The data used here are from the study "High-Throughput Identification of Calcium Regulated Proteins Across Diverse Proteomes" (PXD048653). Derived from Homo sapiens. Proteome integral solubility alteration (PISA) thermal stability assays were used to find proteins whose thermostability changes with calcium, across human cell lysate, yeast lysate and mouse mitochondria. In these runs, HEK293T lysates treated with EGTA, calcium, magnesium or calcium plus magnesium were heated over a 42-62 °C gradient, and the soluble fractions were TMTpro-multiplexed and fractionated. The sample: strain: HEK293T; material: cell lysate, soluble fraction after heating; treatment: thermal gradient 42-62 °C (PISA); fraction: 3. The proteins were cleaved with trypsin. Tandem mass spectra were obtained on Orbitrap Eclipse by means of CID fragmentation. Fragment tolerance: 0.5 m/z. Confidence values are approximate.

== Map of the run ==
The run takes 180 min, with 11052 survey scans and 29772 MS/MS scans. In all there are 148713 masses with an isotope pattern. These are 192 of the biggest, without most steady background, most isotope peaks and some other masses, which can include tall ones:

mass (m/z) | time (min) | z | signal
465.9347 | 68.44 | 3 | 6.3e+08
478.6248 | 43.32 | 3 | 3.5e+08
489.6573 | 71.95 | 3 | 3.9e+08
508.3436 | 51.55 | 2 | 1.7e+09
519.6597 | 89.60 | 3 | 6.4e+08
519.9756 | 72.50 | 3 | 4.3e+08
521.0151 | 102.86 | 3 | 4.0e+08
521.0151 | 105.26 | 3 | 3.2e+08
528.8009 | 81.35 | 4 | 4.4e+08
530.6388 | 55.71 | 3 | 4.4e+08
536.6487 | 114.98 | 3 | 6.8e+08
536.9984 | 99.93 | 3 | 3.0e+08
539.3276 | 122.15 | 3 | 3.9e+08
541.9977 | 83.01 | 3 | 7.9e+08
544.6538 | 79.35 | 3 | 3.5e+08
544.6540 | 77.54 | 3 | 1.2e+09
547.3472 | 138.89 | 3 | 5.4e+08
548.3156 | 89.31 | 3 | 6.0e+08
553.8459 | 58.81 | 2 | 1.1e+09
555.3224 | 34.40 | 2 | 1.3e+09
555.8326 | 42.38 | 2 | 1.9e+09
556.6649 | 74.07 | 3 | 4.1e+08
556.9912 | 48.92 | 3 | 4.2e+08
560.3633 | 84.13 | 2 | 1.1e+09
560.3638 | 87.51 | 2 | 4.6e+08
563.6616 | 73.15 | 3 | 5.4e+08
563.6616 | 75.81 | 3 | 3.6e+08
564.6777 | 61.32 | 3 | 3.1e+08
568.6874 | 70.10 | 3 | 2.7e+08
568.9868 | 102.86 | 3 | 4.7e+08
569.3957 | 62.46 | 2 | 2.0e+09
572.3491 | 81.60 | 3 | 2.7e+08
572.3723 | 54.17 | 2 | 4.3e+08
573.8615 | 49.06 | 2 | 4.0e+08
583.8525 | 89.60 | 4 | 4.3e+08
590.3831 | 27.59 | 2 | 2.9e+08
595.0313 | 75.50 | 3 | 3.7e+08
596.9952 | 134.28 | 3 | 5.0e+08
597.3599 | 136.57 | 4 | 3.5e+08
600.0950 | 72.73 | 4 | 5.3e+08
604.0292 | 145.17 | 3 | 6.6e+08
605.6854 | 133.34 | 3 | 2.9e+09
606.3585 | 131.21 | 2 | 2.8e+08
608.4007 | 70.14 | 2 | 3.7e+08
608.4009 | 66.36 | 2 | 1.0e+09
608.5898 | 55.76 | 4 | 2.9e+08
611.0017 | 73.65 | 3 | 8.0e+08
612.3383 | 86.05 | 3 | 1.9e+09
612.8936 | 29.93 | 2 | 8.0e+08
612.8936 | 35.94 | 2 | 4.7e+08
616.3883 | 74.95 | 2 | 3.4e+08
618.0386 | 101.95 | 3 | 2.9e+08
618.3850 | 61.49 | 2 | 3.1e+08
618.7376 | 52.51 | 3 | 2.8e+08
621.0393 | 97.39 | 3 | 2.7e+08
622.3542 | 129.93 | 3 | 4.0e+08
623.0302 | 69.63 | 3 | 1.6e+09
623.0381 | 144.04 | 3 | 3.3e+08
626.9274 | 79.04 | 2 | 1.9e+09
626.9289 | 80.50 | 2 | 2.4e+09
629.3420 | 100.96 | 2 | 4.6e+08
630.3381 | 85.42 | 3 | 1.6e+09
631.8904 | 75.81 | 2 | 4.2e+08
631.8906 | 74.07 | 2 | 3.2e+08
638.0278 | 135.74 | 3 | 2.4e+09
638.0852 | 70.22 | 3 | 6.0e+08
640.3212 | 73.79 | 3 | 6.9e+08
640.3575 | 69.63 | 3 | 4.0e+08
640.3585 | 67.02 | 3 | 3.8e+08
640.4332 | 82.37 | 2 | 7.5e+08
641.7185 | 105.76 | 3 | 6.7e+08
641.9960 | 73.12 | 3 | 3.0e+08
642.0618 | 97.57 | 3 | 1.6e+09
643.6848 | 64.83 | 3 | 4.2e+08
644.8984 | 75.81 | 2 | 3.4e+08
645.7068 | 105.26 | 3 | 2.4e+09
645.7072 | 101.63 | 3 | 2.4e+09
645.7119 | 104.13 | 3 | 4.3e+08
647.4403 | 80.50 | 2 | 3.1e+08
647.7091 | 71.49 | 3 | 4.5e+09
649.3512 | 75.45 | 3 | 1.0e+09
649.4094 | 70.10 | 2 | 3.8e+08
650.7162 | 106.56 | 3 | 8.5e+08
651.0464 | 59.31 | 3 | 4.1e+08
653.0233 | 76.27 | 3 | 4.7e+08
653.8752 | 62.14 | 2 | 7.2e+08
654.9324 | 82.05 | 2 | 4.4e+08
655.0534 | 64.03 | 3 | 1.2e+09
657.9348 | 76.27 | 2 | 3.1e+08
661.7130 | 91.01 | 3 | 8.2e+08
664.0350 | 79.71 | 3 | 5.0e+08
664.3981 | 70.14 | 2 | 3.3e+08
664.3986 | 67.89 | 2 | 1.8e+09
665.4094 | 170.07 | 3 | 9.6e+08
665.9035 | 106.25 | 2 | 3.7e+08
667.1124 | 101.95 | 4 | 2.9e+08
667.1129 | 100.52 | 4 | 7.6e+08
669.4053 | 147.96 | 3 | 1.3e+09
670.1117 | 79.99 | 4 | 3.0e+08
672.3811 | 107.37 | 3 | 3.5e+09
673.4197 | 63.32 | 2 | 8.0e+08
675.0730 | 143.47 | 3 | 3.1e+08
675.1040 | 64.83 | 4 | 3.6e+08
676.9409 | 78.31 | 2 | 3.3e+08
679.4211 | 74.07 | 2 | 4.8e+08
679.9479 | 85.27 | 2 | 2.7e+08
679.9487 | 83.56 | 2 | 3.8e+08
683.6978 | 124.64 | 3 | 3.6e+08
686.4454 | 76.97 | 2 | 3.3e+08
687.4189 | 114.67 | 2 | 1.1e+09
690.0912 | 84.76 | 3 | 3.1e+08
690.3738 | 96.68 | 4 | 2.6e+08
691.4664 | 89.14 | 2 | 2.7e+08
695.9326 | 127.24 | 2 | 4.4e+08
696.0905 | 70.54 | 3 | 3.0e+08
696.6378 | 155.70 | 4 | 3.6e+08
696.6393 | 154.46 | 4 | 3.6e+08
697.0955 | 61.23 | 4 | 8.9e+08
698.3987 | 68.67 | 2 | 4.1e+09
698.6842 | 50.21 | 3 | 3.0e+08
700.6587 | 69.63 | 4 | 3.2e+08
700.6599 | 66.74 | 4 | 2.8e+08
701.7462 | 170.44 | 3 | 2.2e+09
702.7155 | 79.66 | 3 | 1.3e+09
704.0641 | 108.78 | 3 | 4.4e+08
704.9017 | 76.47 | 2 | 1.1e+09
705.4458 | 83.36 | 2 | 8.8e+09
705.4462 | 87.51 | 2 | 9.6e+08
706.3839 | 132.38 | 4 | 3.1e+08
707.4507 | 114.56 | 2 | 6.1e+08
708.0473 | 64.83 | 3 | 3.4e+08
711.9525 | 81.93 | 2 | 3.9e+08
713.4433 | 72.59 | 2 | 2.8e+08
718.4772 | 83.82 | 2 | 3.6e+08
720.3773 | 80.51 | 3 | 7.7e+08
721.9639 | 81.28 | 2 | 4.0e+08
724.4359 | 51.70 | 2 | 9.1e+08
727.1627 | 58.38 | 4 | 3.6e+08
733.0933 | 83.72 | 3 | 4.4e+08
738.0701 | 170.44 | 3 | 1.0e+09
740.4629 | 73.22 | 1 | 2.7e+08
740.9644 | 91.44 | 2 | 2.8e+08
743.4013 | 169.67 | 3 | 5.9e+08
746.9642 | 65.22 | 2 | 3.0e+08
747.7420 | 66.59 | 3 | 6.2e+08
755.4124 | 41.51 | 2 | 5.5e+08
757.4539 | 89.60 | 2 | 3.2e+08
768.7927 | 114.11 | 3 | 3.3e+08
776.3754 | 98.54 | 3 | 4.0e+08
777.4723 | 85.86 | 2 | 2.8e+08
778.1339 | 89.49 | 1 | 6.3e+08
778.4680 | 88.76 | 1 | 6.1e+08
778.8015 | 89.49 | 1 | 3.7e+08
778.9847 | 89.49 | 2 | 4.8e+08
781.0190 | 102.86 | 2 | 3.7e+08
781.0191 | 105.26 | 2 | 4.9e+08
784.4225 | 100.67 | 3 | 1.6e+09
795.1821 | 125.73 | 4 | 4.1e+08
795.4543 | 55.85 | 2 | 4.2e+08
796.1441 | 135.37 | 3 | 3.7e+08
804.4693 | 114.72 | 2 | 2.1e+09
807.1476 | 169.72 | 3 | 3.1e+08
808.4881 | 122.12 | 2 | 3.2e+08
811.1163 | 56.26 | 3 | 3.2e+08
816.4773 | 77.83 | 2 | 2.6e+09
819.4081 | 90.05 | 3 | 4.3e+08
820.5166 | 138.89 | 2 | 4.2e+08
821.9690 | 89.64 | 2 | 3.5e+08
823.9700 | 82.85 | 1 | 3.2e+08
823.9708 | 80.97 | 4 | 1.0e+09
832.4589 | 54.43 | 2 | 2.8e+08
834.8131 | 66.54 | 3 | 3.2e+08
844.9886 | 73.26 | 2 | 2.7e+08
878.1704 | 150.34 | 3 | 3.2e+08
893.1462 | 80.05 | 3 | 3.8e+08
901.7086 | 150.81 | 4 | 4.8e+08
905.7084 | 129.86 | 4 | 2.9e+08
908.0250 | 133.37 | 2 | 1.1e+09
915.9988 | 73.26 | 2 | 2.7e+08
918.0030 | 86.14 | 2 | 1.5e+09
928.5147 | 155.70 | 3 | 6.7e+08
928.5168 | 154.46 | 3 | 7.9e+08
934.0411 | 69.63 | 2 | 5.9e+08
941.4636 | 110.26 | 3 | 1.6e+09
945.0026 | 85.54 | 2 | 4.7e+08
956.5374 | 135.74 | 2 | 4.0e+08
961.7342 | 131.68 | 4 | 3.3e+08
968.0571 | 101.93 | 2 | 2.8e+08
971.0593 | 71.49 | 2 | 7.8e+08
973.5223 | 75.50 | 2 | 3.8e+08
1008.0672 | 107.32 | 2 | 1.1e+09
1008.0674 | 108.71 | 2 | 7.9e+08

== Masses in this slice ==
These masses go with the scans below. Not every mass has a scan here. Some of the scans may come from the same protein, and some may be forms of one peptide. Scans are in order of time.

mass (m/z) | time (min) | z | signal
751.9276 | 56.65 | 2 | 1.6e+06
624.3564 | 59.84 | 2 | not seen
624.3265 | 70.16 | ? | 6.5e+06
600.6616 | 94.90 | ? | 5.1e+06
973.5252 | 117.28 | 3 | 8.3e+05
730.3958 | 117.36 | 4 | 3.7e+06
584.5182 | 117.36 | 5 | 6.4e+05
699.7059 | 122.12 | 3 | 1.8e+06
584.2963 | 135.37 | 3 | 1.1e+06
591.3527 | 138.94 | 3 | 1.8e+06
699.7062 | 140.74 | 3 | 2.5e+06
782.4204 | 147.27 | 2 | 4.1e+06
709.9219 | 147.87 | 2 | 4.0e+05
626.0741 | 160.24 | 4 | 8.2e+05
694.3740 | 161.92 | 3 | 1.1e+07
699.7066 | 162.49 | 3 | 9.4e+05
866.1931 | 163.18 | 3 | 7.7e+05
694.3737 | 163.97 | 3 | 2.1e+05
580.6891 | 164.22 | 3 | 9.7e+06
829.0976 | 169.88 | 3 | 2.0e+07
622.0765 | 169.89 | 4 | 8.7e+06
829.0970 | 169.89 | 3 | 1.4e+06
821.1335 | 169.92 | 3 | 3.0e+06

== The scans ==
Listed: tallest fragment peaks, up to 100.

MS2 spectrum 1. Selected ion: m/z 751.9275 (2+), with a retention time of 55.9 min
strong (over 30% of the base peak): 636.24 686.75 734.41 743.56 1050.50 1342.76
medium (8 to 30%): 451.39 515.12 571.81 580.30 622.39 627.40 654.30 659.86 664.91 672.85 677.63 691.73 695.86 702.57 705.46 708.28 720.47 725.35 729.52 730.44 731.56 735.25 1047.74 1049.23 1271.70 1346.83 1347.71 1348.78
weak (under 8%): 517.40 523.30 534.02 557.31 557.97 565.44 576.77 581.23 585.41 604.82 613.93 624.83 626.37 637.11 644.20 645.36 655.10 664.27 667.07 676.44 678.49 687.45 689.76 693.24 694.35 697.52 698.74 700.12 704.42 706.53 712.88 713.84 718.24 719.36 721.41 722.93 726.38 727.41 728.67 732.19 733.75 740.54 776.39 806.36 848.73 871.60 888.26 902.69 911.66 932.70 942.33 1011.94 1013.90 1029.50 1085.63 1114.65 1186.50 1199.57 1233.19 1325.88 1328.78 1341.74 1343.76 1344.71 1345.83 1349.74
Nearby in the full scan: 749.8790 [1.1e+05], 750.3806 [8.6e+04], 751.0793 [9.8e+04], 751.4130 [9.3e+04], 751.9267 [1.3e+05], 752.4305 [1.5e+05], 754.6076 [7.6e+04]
What each peak is: nothing assigned
Top hit: unidentified

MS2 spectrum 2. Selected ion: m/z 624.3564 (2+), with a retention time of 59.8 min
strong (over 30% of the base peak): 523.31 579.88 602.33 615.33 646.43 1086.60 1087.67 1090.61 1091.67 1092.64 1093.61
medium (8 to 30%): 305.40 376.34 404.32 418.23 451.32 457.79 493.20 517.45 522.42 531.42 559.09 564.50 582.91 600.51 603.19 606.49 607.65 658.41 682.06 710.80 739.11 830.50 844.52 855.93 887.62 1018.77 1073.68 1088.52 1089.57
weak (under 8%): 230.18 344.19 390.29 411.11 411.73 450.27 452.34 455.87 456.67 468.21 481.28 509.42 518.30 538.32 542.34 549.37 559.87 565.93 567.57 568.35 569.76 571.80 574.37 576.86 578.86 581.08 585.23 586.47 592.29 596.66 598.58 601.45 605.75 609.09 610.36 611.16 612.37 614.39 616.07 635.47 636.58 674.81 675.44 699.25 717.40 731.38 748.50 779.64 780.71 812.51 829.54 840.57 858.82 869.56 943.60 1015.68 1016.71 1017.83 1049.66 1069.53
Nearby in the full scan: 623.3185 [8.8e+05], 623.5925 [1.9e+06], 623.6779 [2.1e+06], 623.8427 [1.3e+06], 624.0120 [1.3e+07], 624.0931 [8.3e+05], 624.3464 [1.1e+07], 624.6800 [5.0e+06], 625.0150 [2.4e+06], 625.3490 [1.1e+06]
What each peak is:
  418.23 y3
  602.33 y5
  731.38 y6
  844.52 y7
  404.32 b1
  517.45 b2
  646.43 b3
  830.50 b5
  887.62 b6
  1073.68 b7
  344.19 y2-NH3
  812.51 b5-H2O
  869.56 b6-H2O
  376.34 a1
  615.33 p-H2O++
  518.30 b2 M+1
  603.19 y5 M+1
Top hit: (tmtpro)-VLEPSGWR (firm)
From: SHC SH2 domain-binding protein 1 (SHCBP1, Q8NEM2)

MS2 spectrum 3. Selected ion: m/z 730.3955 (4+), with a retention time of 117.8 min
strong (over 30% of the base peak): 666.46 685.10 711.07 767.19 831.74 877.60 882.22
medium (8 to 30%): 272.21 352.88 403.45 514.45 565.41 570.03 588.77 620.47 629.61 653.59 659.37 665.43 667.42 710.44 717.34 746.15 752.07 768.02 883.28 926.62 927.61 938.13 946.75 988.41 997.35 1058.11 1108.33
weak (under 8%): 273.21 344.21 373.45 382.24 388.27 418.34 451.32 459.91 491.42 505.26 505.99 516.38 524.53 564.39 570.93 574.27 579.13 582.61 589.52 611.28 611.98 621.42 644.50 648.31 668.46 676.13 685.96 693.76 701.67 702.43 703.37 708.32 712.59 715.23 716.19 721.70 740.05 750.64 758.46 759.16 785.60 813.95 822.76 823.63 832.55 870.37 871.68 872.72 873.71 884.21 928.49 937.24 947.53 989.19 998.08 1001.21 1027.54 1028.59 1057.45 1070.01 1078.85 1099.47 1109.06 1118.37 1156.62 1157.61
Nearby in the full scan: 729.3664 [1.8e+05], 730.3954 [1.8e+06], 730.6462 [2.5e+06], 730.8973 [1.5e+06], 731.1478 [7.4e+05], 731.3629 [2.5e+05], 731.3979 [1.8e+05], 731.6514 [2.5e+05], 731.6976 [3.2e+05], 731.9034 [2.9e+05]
What each peak is:
  272.21 y2
  352.88 y3++
  403.45 y4++
  653.59 y8++
  710.44 y9++
  767.19 y10++
  831.74 y11++
  882.22 y12++
  946.75 y13++
  997.35 y14++
  665.43 y14+++
  752.07 y16+++
  418.34 b1
  565.41 b2
  666.46 b3
  926.62 b5
  1027.54 b6
  514.45 b6++
  1156.62 b7
  629.61 b8++
  1108.33 b16++
  685.10 b9-H2O++
  588.77 y12+++ or y7++
  667.42 b3 M+1
  927.61 b5 M+1
  1157.61 b7 M+1
Top hit: (tmtpro)-LFTPYTETEINEEELTK(tmtpro)PR (firm)
From: Rab proteins geranylgeranyltransferase component A 2 (CHML, P26374)

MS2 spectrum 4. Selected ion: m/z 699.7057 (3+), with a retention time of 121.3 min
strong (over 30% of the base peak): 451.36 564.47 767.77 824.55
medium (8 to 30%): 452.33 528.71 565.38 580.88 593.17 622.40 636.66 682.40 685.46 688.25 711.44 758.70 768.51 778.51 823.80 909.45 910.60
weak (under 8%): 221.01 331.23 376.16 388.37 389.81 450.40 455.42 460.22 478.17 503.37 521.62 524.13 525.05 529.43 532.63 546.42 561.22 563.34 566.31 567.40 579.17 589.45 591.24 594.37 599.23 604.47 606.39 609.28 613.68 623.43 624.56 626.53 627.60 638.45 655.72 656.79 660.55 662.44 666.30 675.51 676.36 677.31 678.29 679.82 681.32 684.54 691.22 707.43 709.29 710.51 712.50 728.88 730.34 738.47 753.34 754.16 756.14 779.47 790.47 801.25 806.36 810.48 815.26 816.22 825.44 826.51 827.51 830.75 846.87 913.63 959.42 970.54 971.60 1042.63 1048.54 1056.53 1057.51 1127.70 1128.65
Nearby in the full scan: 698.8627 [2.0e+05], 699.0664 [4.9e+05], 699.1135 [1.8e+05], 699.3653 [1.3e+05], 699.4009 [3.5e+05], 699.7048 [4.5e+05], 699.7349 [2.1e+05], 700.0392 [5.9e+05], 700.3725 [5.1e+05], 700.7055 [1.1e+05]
What each peak is:
  451.36 y1
  564.47 y2
  711.44 y3
  826.51 y4
  913.63 y5
  970.54 y6
  707.43 b4
  778.51 b5
  909.45 b6
  1056.53 b7
  528.71 b7++
  593.17 b9++
  636.66 b10++
  767.77 b12++
  823.80 b13++
  546.42 y2-H2O
  452.33 y1 M+1
  565.38 y2 M+1
Top hit: (tmtpro)-ASMIAMM(ox)AGSDFIK(tmtpro) (good)
From: Deoxyribose-phosphate aldolase (DERA, Q9Y315)

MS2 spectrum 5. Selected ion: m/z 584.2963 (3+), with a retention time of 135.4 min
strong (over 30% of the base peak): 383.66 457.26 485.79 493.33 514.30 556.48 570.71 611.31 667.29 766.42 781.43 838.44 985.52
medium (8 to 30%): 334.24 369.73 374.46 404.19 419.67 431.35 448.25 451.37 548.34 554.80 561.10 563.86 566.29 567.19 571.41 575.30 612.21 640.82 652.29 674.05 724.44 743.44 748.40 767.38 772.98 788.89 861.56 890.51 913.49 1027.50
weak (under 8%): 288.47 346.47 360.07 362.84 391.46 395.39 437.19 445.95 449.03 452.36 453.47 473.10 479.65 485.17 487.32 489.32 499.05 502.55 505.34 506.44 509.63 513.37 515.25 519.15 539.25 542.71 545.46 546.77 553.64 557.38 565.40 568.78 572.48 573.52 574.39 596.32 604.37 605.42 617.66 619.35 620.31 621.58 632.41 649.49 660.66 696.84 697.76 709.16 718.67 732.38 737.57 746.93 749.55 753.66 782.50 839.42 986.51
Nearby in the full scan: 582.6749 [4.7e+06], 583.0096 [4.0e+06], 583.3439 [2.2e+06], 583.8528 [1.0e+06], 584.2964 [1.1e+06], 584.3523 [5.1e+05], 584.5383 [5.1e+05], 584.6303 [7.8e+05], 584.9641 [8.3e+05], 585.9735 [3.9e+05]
What each peak is:
  448.25 y3
  611.31 y4
  724.44 y5
  781.43 y6
  838.44 y7
  419.67 y7++
  985.52 y8
  493.33 y8++
  596.32 b2
  667.29 b3
  766.42 b4
  913.49 b5
  457.26 b5++
  485.79 b6++
  1027.50 b7
  514.30 b7++
  570.71 b8++
  652.29 b9++
  788.89 b11++
  748.40 b4-H2O
  612.21 y4 M+1
  749.55 b4-H2O M+1
  767.38 b4 M+1
  782.50 y6 M+1
  839.42 y7 M+1
  986.51 y8 M+1
Top hit: (tmtpro)-MC(cam)AVFGGIYC(cam)LR (firm)
From: Rab proteins geranylgeranyltransferase component A 2 (CHML, P26374) (or a close relative)

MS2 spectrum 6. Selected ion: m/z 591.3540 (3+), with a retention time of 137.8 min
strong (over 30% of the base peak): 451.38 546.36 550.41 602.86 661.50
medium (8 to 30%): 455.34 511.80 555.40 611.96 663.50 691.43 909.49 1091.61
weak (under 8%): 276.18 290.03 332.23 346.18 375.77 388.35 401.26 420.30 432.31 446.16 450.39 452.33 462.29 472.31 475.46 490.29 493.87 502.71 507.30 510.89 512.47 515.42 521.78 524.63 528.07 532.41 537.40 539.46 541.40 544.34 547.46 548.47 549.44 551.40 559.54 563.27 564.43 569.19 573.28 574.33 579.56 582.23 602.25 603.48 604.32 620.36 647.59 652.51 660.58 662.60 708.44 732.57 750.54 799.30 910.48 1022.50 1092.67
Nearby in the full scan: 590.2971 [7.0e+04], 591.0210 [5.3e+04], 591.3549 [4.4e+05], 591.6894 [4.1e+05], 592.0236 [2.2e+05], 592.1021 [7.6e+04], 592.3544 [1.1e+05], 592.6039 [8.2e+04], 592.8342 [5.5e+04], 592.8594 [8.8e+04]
What each peak is:
  451.38 y1
  550.41 y2
  663.50 y3
  750.54 y4
  541.40 y6++
  620.36 b3
  691.43 b4
  909.49 b5
  455.34 b5++
  1022.50 b6
  511.80 b6++
  555.40 b7++
  611.96 b8++
  661.50 b9++
  1091.61 b7-H2O
  546.36 b7-H2O++
  602.86 b8-H2O++
  652.51 b9-H2O++
  452.33 y1 M+1
  551.40 y2 M+1
  910.48 b5 M+1
  1092.67 b7-H2O M+1
Top hit: (tmtpro)-DSLAW(diox)LSLVK(tmtpro) (good)
From: Deoxyribose-phosphate aldolase (DERA, Q9Y315)

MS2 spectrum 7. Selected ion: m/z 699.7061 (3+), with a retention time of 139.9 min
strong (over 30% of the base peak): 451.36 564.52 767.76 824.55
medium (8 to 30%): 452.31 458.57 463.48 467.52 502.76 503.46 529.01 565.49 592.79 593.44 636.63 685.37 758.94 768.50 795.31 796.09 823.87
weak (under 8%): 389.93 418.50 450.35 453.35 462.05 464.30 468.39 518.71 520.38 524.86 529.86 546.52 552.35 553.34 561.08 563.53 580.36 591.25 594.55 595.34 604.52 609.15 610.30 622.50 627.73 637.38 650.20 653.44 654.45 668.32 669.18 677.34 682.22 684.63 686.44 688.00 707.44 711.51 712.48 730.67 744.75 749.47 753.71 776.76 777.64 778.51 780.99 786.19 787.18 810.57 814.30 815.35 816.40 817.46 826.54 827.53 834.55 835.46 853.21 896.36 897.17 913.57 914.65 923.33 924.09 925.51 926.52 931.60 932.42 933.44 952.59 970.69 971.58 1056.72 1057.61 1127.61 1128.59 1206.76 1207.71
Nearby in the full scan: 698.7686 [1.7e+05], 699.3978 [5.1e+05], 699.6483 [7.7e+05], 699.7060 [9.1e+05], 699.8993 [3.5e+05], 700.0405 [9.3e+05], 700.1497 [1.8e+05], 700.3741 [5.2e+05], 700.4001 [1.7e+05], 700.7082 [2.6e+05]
Same precursor as scan 4, but 19 min later. A modification may sit on another residue here, which would move the fragments between the two sites. The peaks in common include that scan's b9++, b10++, b12++, b13++, y1, y3, y4 and y5.
What each peak is:
  451.36 y1
  711.51 y3
  826.54 y4
  913.57 y5
  707.44 b4
  778.51 b5
  925.51 b6
  529.01 b7++
  1127.61 b8
  592.79 b9++
  636.63 b10++
  767.76 b12++
  823.87 b13++
  952.59 y6-H2O
  463.48 b6++ or b2
  564.52 y2 or b8++
  452.31 y1 M+1
  926.52 b6 M+1
Top hit: (tmtpro)-ASMIAM(ox)MAGSDFIK(tmtpro) (fair); alternatively (tmtpro)-ASMIAMM(ox)AGSDFIK(tmtpro) (speculative); alternatively (tmtpro)-ASM(ox)IAMMAGSDFIK(tmtpro) (speculative)
Too few site-determining ions to place the modification firmly.
From: Deoxyribose-phosphate aldolase (DERA, Q9Y315)

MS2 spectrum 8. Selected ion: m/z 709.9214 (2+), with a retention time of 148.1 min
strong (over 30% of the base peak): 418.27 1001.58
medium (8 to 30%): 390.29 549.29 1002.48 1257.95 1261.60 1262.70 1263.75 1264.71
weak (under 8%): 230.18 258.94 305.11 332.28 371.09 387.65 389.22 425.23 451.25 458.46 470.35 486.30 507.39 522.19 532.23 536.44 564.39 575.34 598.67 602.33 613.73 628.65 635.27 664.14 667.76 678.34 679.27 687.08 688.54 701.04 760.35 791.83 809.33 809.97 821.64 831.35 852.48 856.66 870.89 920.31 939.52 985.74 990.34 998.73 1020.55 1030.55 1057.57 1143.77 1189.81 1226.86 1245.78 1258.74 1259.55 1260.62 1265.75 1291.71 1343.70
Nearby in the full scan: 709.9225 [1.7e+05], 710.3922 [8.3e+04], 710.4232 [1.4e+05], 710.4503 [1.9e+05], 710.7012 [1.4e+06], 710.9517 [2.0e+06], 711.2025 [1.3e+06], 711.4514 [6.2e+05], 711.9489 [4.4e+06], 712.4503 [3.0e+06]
What each peak is:
  549.29 y4
  678.34 y5
  1001.58 y8
  418.27 b1
  628.65 b3
  1030.55 b6
  532.23 y4-NH3
  390.29 a1
  701.04 p-H2O++
  1002.48 y8 M+1
Top hit: (tmtpro)-IPLLEC(cam)LTR (firm)
From: RB1-inducible coiled-coil protein 1 (RB1CC1, Q8TDY2)

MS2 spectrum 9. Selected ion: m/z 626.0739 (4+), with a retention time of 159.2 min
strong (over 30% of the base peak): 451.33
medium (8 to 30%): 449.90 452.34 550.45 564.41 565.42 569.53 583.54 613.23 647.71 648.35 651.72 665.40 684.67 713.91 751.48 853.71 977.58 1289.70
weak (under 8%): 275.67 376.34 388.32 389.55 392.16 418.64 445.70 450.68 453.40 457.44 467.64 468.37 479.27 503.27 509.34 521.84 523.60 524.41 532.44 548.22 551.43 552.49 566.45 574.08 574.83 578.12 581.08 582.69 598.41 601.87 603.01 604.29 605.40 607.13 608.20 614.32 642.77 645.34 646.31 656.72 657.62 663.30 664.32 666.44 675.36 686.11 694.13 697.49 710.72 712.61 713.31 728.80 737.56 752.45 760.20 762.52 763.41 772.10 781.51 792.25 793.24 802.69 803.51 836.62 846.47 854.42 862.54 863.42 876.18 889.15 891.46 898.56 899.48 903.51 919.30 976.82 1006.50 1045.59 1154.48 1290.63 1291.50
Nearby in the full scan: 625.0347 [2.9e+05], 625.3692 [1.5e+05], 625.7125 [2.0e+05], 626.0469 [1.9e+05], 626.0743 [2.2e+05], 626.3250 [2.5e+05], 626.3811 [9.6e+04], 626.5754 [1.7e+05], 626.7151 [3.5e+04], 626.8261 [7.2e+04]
What each peak is:
  451.33 y1
  550.45 y2
  665.40 y3
  376.34 b1
  604.29 b3
  751.48 b4
  898.56 b5
  449.90 b5++
  1045.59 b6
  1289.70 b8
  645.34 b8++
  532.44 y2-H2O
  648.35 y3-NH3
  853.71 b12-H2O++
  452.34 y1 M+1
  551.43 y2 M+1
  666.44 y3 M+1
  752.45 b4 M+1
  1290.63 b8 M+1
Top hit: (tmtpro)-ADIFM(ox)FDEPSSYLDVK(tmtpro) (firm)
From: ATP-binding cassette sub-family E member 1 (ABCE1, P61221)

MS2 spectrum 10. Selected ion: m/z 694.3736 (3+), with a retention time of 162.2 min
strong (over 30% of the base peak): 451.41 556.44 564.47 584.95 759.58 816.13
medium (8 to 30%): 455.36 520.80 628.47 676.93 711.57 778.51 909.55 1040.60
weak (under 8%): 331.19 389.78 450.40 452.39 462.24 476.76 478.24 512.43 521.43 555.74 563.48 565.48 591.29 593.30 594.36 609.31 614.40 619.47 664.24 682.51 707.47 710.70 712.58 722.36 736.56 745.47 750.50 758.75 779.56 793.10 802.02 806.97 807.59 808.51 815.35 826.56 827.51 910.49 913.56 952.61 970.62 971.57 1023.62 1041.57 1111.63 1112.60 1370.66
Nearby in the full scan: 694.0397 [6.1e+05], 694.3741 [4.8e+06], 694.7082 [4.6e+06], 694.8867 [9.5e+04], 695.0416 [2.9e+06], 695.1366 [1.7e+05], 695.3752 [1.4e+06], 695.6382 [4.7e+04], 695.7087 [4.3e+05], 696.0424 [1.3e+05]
Against scan 4, the neutral mass is about 16.00 Da lighter. Recurring here: that scan's b5, b6, y1, y2, y3, y4, y5 and y6. Moved by the same mass, divided by the ion's charge: scan 4's b7 to 1040.60, b7++ to 520.80, b9++ to 584.95, b10++ to 628.47, b12++ to 759.58.
What each peak is:
  451.41 y1
  564.47 y2
  711.57 y3
  826.56 y4
  913.56 y5
  970.62 y6
  594.36 b3
  707.47 b4
  778.51 b5
  909.55 b6
  455.36 b6++
  1040.60 b7
  520.80 b7++
  1111.63 b8
  556.44 b8++
  584.95 b9++
  628.47 b10++
  1370.66 b11
  759.58 b12++
  816.13 b13++
  952.61 y6-H2O
  619.47 b10-H2O++
  676.93 b11-H2O++
  806.97 b13-H2O++
  452.39 y1 M+1
  565.48 y2 M+1
  712.58 y3 M+1
  779.56 b5 M+1
  827.51 y4 M+1
  910.49 b6 M+1
  971.57 y6 M+1
  1112.60 b8 M+1
Top hit: (tmtpro)-ASMIAMMAGSDFIK(tmtpro) (firm)
From: Deoxyribose-phosphate aldolase (DERA, Q9Y315)

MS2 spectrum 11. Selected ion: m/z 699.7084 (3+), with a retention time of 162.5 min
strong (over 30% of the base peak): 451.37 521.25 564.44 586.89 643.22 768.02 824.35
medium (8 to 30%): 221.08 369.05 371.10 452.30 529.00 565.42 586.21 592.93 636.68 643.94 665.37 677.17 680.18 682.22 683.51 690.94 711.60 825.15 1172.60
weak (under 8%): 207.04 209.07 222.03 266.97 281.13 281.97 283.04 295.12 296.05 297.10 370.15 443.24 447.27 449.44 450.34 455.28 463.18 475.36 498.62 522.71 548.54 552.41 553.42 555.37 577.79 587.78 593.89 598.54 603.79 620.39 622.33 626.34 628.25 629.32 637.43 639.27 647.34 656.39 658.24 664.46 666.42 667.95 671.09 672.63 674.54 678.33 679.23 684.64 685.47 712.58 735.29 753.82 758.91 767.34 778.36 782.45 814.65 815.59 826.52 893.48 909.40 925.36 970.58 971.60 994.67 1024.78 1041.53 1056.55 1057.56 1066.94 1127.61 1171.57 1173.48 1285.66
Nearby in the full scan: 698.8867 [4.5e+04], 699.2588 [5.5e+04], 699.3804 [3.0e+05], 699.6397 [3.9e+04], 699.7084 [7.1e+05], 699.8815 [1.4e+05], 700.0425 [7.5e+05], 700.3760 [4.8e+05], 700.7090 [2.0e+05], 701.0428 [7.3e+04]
The same precursor as scan 4, but 41 min later. Shared peaks include that scan's b7++, b9++, b10++, y1, y2, y3, y4 and y6.
What each peak is:
  451.37 y1
  564.44 y2
  711.60 y3
  826.52 y4
  970.58 y6
  1041.53 y7
  521.25 y7++
  463.18 b2
  778.36 b5
  909.40 b6
  1056.55 b7
  529.00 b7++
  1127.61 b8
  592.93 b9++
  636.68 b10++
  824.35 b13++
  586.21 y8-H2O++ or y8-NH3++
  452.30 y1 M+1
  565.42 y2 M+1
  712.58 y3 M+1
  971.60 y6 M+1
  1057.56 b7 M+1
Top hit: (tmtpro)-ASMIAMM(ox)AGSDFIK(tmtpro) (tentative); alternatively (tmtpro)-ASMIAM(ox)MAGSDFIK(tmtpro) (speculative); alternatively (tmtpro)-ASM(ox)IAMMAGSDFIK(tmtpro) (speculative)
Too few site-determining ions to place the modification firmly.
From: Deoxyribose-phosphate aldolase (DERA, Q9Y315)

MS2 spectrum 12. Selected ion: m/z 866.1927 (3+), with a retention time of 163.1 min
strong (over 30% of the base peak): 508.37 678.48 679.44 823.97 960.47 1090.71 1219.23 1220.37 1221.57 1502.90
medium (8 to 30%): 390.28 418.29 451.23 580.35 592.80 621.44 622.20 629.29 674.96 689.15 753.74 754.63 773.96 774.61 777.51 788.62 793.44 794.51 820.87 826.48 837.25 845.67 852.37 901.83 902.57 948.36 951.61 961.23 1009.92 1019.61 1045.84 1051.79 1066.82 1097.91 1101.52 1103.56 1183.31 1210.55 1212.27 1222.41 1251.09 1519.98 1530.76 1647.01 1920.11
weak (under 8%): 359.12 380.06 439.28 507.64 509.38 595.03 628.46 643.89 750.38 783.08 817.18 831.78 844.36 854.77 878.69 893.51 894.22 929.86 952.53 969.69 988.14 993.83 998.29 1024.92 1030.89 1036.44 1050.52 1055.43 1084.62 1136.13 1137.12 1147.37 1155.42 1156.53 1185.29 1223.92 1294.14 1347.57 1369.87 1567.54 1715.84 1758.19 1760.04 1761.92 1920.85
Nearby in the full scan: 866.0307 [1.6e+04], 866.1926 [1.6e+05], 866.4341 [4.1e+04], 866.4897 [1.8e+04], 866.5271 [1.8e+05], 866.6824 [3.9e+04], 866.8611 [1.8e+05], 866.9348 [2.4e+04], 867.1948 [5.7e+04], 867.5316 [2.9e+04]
What each peak is:
  451.23 y1
  508.37 y2
  621.44 y3
  678.48 y4
  793.44 y5
  951.61 y7
  1050.52 y8
  418.29 b1
  628.46 b3
  689.15 b10++
  773.96 b12++
  823.97 b13++
  852.37 b14++
  902.57 b15++
  960.47 b16++
  893.51 b15-H2O++
  390.28 a1
  509.38 y2 M+1
  679.44 y4 M+1
  952.53 y7 M+1
Top hit: (tmtpro)-LPIPRPGEVLGLVGTN(deam)GIGK(tmtpro) (firm)
From: ATP-binding cassette sub-family E member 1 (ABCE1, P61221)

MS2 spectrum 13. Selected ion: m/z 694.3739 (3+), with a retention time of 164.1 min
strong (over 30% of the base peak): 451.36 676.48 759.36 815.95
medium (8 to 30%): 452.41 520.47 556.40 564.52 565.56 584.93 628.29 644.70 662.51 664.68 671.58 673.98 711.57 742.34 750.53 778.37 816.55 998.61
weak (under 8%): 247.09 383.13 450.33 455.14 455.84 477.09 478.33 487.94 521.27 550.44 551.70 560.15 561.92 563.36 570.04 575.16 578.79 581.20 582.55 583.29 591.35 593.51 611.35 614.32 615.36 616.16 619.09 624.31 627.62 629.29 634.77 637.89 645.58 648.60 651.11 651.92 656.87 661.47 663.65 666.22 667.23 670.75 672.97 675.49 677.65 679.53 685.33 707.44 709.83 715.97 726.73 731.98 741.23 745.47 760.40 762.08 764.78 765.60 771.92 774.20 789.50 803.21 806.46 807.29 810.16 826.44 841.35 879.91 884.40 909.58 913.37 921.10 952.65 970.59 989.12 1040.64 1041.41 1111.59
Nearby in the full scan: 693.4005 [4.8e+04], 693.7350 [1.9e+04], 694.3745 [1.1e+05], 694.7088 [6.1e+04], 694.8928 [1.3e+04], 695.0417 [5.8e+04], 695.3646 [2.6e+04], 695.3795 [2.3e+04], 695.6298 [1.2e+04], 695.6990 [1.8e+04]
Same precursor as scan 10, but 2 min later. Shared peaks include that scan's b10++, b12++, b13++, y1, y2, y3, y4 and y6.
What each peak is:
  451.36 y1
  564.52 y2
  711.57 y3
  826.44 y4
  970.59 y6
  707.44 b4
  778.37 b5
  909.58 b6
  1040.64 b7
  1111.59 b8
  556.40 b8++
  584.93 b9++
  628.29 b10++
  759.36 b12++
  815.95 b13++
  750.53 b12-H2O++ or a5
  452.41 y1 M+1
  565.56 y2 M+1
Top hit: (tmtpro)-ASMIAMMAGSDFIK(tmtpro) (firm)
From: Deoxyribose-phosphate aldolase (DERA, Q9Y315)

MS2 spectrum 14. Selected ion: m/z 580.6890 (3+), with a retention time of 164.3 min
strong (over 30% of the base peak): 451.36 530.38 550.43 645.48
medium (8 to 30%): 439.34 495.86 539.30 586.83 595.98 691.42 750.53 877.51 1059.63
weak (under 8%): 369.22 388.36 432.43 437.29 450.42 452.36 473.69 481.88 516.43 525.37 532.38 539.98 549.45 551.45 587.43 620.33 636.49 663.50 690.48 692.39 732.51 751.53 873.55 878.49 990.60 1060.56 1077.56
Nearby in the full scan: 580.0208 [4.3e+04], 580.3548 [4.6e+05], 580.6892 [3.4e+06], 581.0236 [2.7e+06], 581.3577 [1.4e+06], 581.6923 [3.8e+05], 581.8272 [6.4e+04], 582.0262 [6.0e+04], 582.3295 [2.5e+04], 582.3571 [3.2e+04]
Against scan 6, this peptide measures about 32.00 Da lighter. Shared peaks include scan 6's b4, y1, y2, y3 and y4. Shifted by that mass, divided by the ion's charge: scan 6's b5 to 877.51, b5++ to 439.34, b6 to 990.60, b6++ to 495.86, b7++ to 539.30.
What each peak is:
  451.36 y1
  550.43 y2
  663.50 y3
  750.53 y4
  691.42 b4
  877.51 b5
  439.34 b5++
  990.60 b6
  495.86 b6++
  539.30 b7++
  595.98 b8++
  532.38 y2-H2O
  516.43 y6-H2O++
  1059.63 b7-H2O
  530.38 b7-H2O++
  586.83 b8-H2O++
  636.49 b9-H2O++
  645.48 b9++ or y3-H2O
  452.36 y1 M+1
  551.45 y2 M+1
  692.39 b4 M+1
  751.53 y4 M+1
  878.49 b5 M+1
  1060.56 b7-H2O M+1
Top hit: (tmtpro)-DSLAWLSLVK(tmtpro) (firm)
From: Deoxyribose-phosphate aldolase (DERA, Q9Y315)

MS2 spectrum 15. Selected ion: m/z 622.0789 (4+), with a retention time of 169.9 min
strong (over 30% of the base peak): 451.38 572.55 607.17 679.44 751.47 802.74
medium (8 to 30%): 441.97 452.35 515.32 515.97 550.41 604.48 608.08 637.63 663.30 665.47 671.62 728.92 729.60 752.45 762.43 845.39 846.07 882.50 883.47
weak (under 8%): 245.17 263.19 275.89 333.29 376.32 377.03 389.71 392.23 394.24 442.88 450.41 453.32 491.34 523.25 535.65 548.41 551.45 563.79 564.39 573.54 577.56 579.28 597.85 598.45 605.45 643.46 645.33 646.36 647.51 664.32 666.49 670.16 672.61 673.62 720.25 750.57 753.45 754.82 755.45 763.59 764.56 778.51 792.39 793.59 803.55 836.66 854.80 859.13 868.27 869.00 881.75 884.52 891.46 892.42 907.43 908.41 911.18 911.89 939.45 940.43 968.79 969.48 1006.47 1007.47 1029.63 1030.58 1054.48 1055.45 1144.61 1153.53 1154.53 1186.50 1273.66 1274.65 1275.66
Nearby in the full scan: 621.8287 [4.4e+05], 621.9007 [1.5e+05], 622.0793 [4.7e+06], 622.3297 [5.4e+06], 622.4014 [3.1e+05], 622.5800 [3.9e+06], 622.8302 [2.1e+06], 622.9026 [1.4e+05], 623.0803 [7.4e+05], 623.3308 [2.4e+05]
Relative to scan 9, the neutral mass is about 15.98 Da lighter. The peaks in common include scan 9's b1, b3, b4, y1, y2 and y3. Moved by the same mass, divided by the ion's charge: that scan's b5 to 882.50, b5++ to 441.97, b6 to 1029.63, b8 to 1273.66, b8++ to 637.63.
What each peak is:
  451.38 y1
  550.41 y2
  665.47 y3
  333.29 y3++
  778.51 y4
  607.17 y8++
  671.62 y9++
  728.92 y10++
  802.74 y11++
  376.32 b1
  491.34 b2
  604.48 b3
  751.47 b4
  882.50 b5
  441.97 b5++
  1029.63 b6
  1144.61 b7
  1273.66 b8
  637.63 b8++
  729.60 b10++
  845.39 b12-H2O++
  452.35 y1 M+1
  551.45 y2 M+1
  605.45 b3 M+1
  666.49 y3 M+1
  752.45 b4 M+1
  883.47 b5 M+1
  1274.65 b8 M+1
Top hit: (tmtpro)-ADIFMFDEPSSYLDVK(tmtpro) (good)
From: ATP-binding cassette sub-family E member 1 (ABCE1, P61221)

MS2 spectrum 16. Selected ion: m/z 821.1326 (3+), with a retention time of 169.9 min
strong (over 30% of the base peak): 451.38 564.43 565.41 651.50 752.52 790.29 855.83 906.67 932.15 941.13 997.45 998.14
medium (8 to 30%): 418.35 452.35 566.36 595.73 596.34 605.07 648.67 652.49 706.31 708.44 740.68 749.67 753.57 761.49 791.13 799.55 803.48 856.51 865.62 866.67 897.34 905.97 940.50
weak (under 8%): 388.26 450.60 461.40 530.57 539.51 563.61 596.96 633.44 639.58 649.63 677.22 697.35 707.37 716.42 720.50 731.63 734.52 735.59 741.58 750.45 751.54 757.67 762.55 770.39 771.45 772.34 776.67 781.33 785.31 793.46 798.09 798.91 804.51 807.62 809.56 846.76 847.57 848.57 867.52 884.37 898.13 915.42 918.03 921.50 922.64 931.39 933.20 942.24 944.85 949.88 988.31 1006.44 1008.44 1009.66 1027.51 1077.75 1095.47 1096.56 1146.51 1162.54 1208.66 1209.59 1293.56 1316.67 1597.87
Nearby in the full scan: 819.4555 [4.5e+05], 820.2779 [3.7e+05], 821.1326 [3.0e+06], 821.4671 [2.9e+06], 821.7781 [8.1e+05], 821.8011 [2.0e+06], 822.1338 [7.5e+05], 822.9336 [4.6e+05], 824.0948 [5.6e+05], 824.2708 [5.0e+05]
What each peak is:
  451.38 y1
  564.43 y2
  651.50 y3
  752.52 y4
  865.62 y5
  418.35 b1
  761.49 b4
  921.50 b5
  1208.66 b8
  605.07 b8++
  648.67 b9++
  706.31 b10++
  749.67 b11++
  798.91 b12++
  855.83 b13++
  905.97 b14++
  633.44 y3-H2O
  734.52 y4-H2O
  848.57 y5-NH3
  740.68 b11-H2O++
  790.29 b12-H2O++
  452.35 y1 M+1
  652.49 y3 M+1
  753.57 y4 M+1
  866.67 y5 M+1
Top hit: (tmtpro)-IFPVC(cam)SSLSDSVITSLK(tmtpro) (firm)
From: Fucose-1-phosphate guanylyltransferase (FPGT, O14772)

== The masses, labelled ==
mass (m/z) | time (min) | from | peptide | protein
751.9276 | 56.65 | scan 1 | unassigned | -
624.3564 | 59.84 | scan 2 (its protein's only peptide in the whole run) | (tmtpro)-VLEPSGWR | SHCBP1 (rests on one peptide)
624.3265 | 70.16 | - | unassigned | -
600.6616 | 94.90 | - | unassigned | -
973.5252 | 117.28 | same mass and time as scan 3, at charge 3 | (tmtpro)-LFTPYTETEINEEELTK(tmtpro)PR | CHML
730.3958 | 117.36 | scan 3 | (tmtpro)-LFTPYTETEINEEELTK(tmtpro)PR | CHML
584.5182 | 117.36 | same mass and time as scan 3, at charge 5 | (tmtpro)-LFTPYTETEINEEELTK(tmtpro)PR | CHML
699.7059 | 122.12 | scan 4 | (tmtpro)-ASMIAMM(ox)AGSDFIK(tmtpro) | DERA
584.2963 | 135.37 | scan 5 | (tmtpro)-MC(cam)AVFGGIYC(cam)LR | CHML (or a close relative)
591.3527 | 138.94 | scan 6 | (tmtpro)-DSLAW(diox)LSLVK(tmtpro) | DERA
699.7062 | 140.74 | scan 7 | (tmtpro)-ASMIAM(ox)MAGSDFIK(tmtpro) (site uncertain) | DERA
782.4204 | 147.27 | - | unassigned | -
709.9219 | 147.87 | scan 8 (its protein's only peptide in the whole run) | (tmtpro)-IPLLEC(cam)LTR | RB1CC1 (rests on one peptide)
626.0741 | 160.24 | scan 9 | (tmtpro)-ADIFM(ox)FDEPSSYLDVK(tmtpro) | ABCE1
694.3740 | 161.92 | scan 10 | (tmtpro)-ASMIAMMAGSDFIK(tmtpro) | DERA
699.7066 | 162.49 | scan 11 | (tmtpro)-ASMIAMM(ox)AGSDFIK(tmtpro) (site uncertain) | DERA
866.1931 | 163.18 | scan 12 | (tmtpro)-LPIPRPGEVLGLVGTN(deam)GIGK(tmtpro) | ABCE1
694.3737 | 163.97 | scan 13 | (tmtpro)-ASMIAMMAGSDFIK(tmtpro) | DERA
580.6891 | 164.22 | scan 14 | (tmtpro)-DSLAWLSLVK(tmtpro) | DERA
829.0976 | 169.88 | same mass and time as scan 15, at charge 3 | (tmtpro)-ADIFMFDEPSSYLDVK(tmtpro) | ABCE1
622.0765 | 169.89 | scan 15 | (tmtpro)-ADIFMFDEPSSYLDVK(tmtpro) | ABCE1
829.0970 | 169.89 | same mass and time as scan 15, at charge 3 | (tmtpro)-ADIFMFDEPSSYLDVK(tmtpro) | ABCE1
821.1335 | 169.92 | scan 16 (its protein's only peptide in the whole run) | (tmtpro)-IFPVC(cam)SSLSDSVITSLK(tmtpro) | FPGT (rests on one peptide)

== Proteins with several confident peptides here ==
- Scans 3 and 5: 2 peptides of Rab proteins geranylgeranyltransferase component A 2 (CHML, P26374). These scans cover residues 392-403 and 529-547 of its 656 residues. 1 of the peptides could also come from a close relative.
- Scans 4, 6, 7, 10, 11, 13 and 14: 2 peptides of Deoxyribose-phosphate aldolase (DERA, Q9Y315). These scans cover residues 205-218 and 264-273 of its 318 residues.
- Scans 9, 12 and 15: 2 peptides of ATP-binding cassette sub-family E member 1 (ABCE1, P61221). These scans cover residues 97-116 and 235-250 of its 599 residues.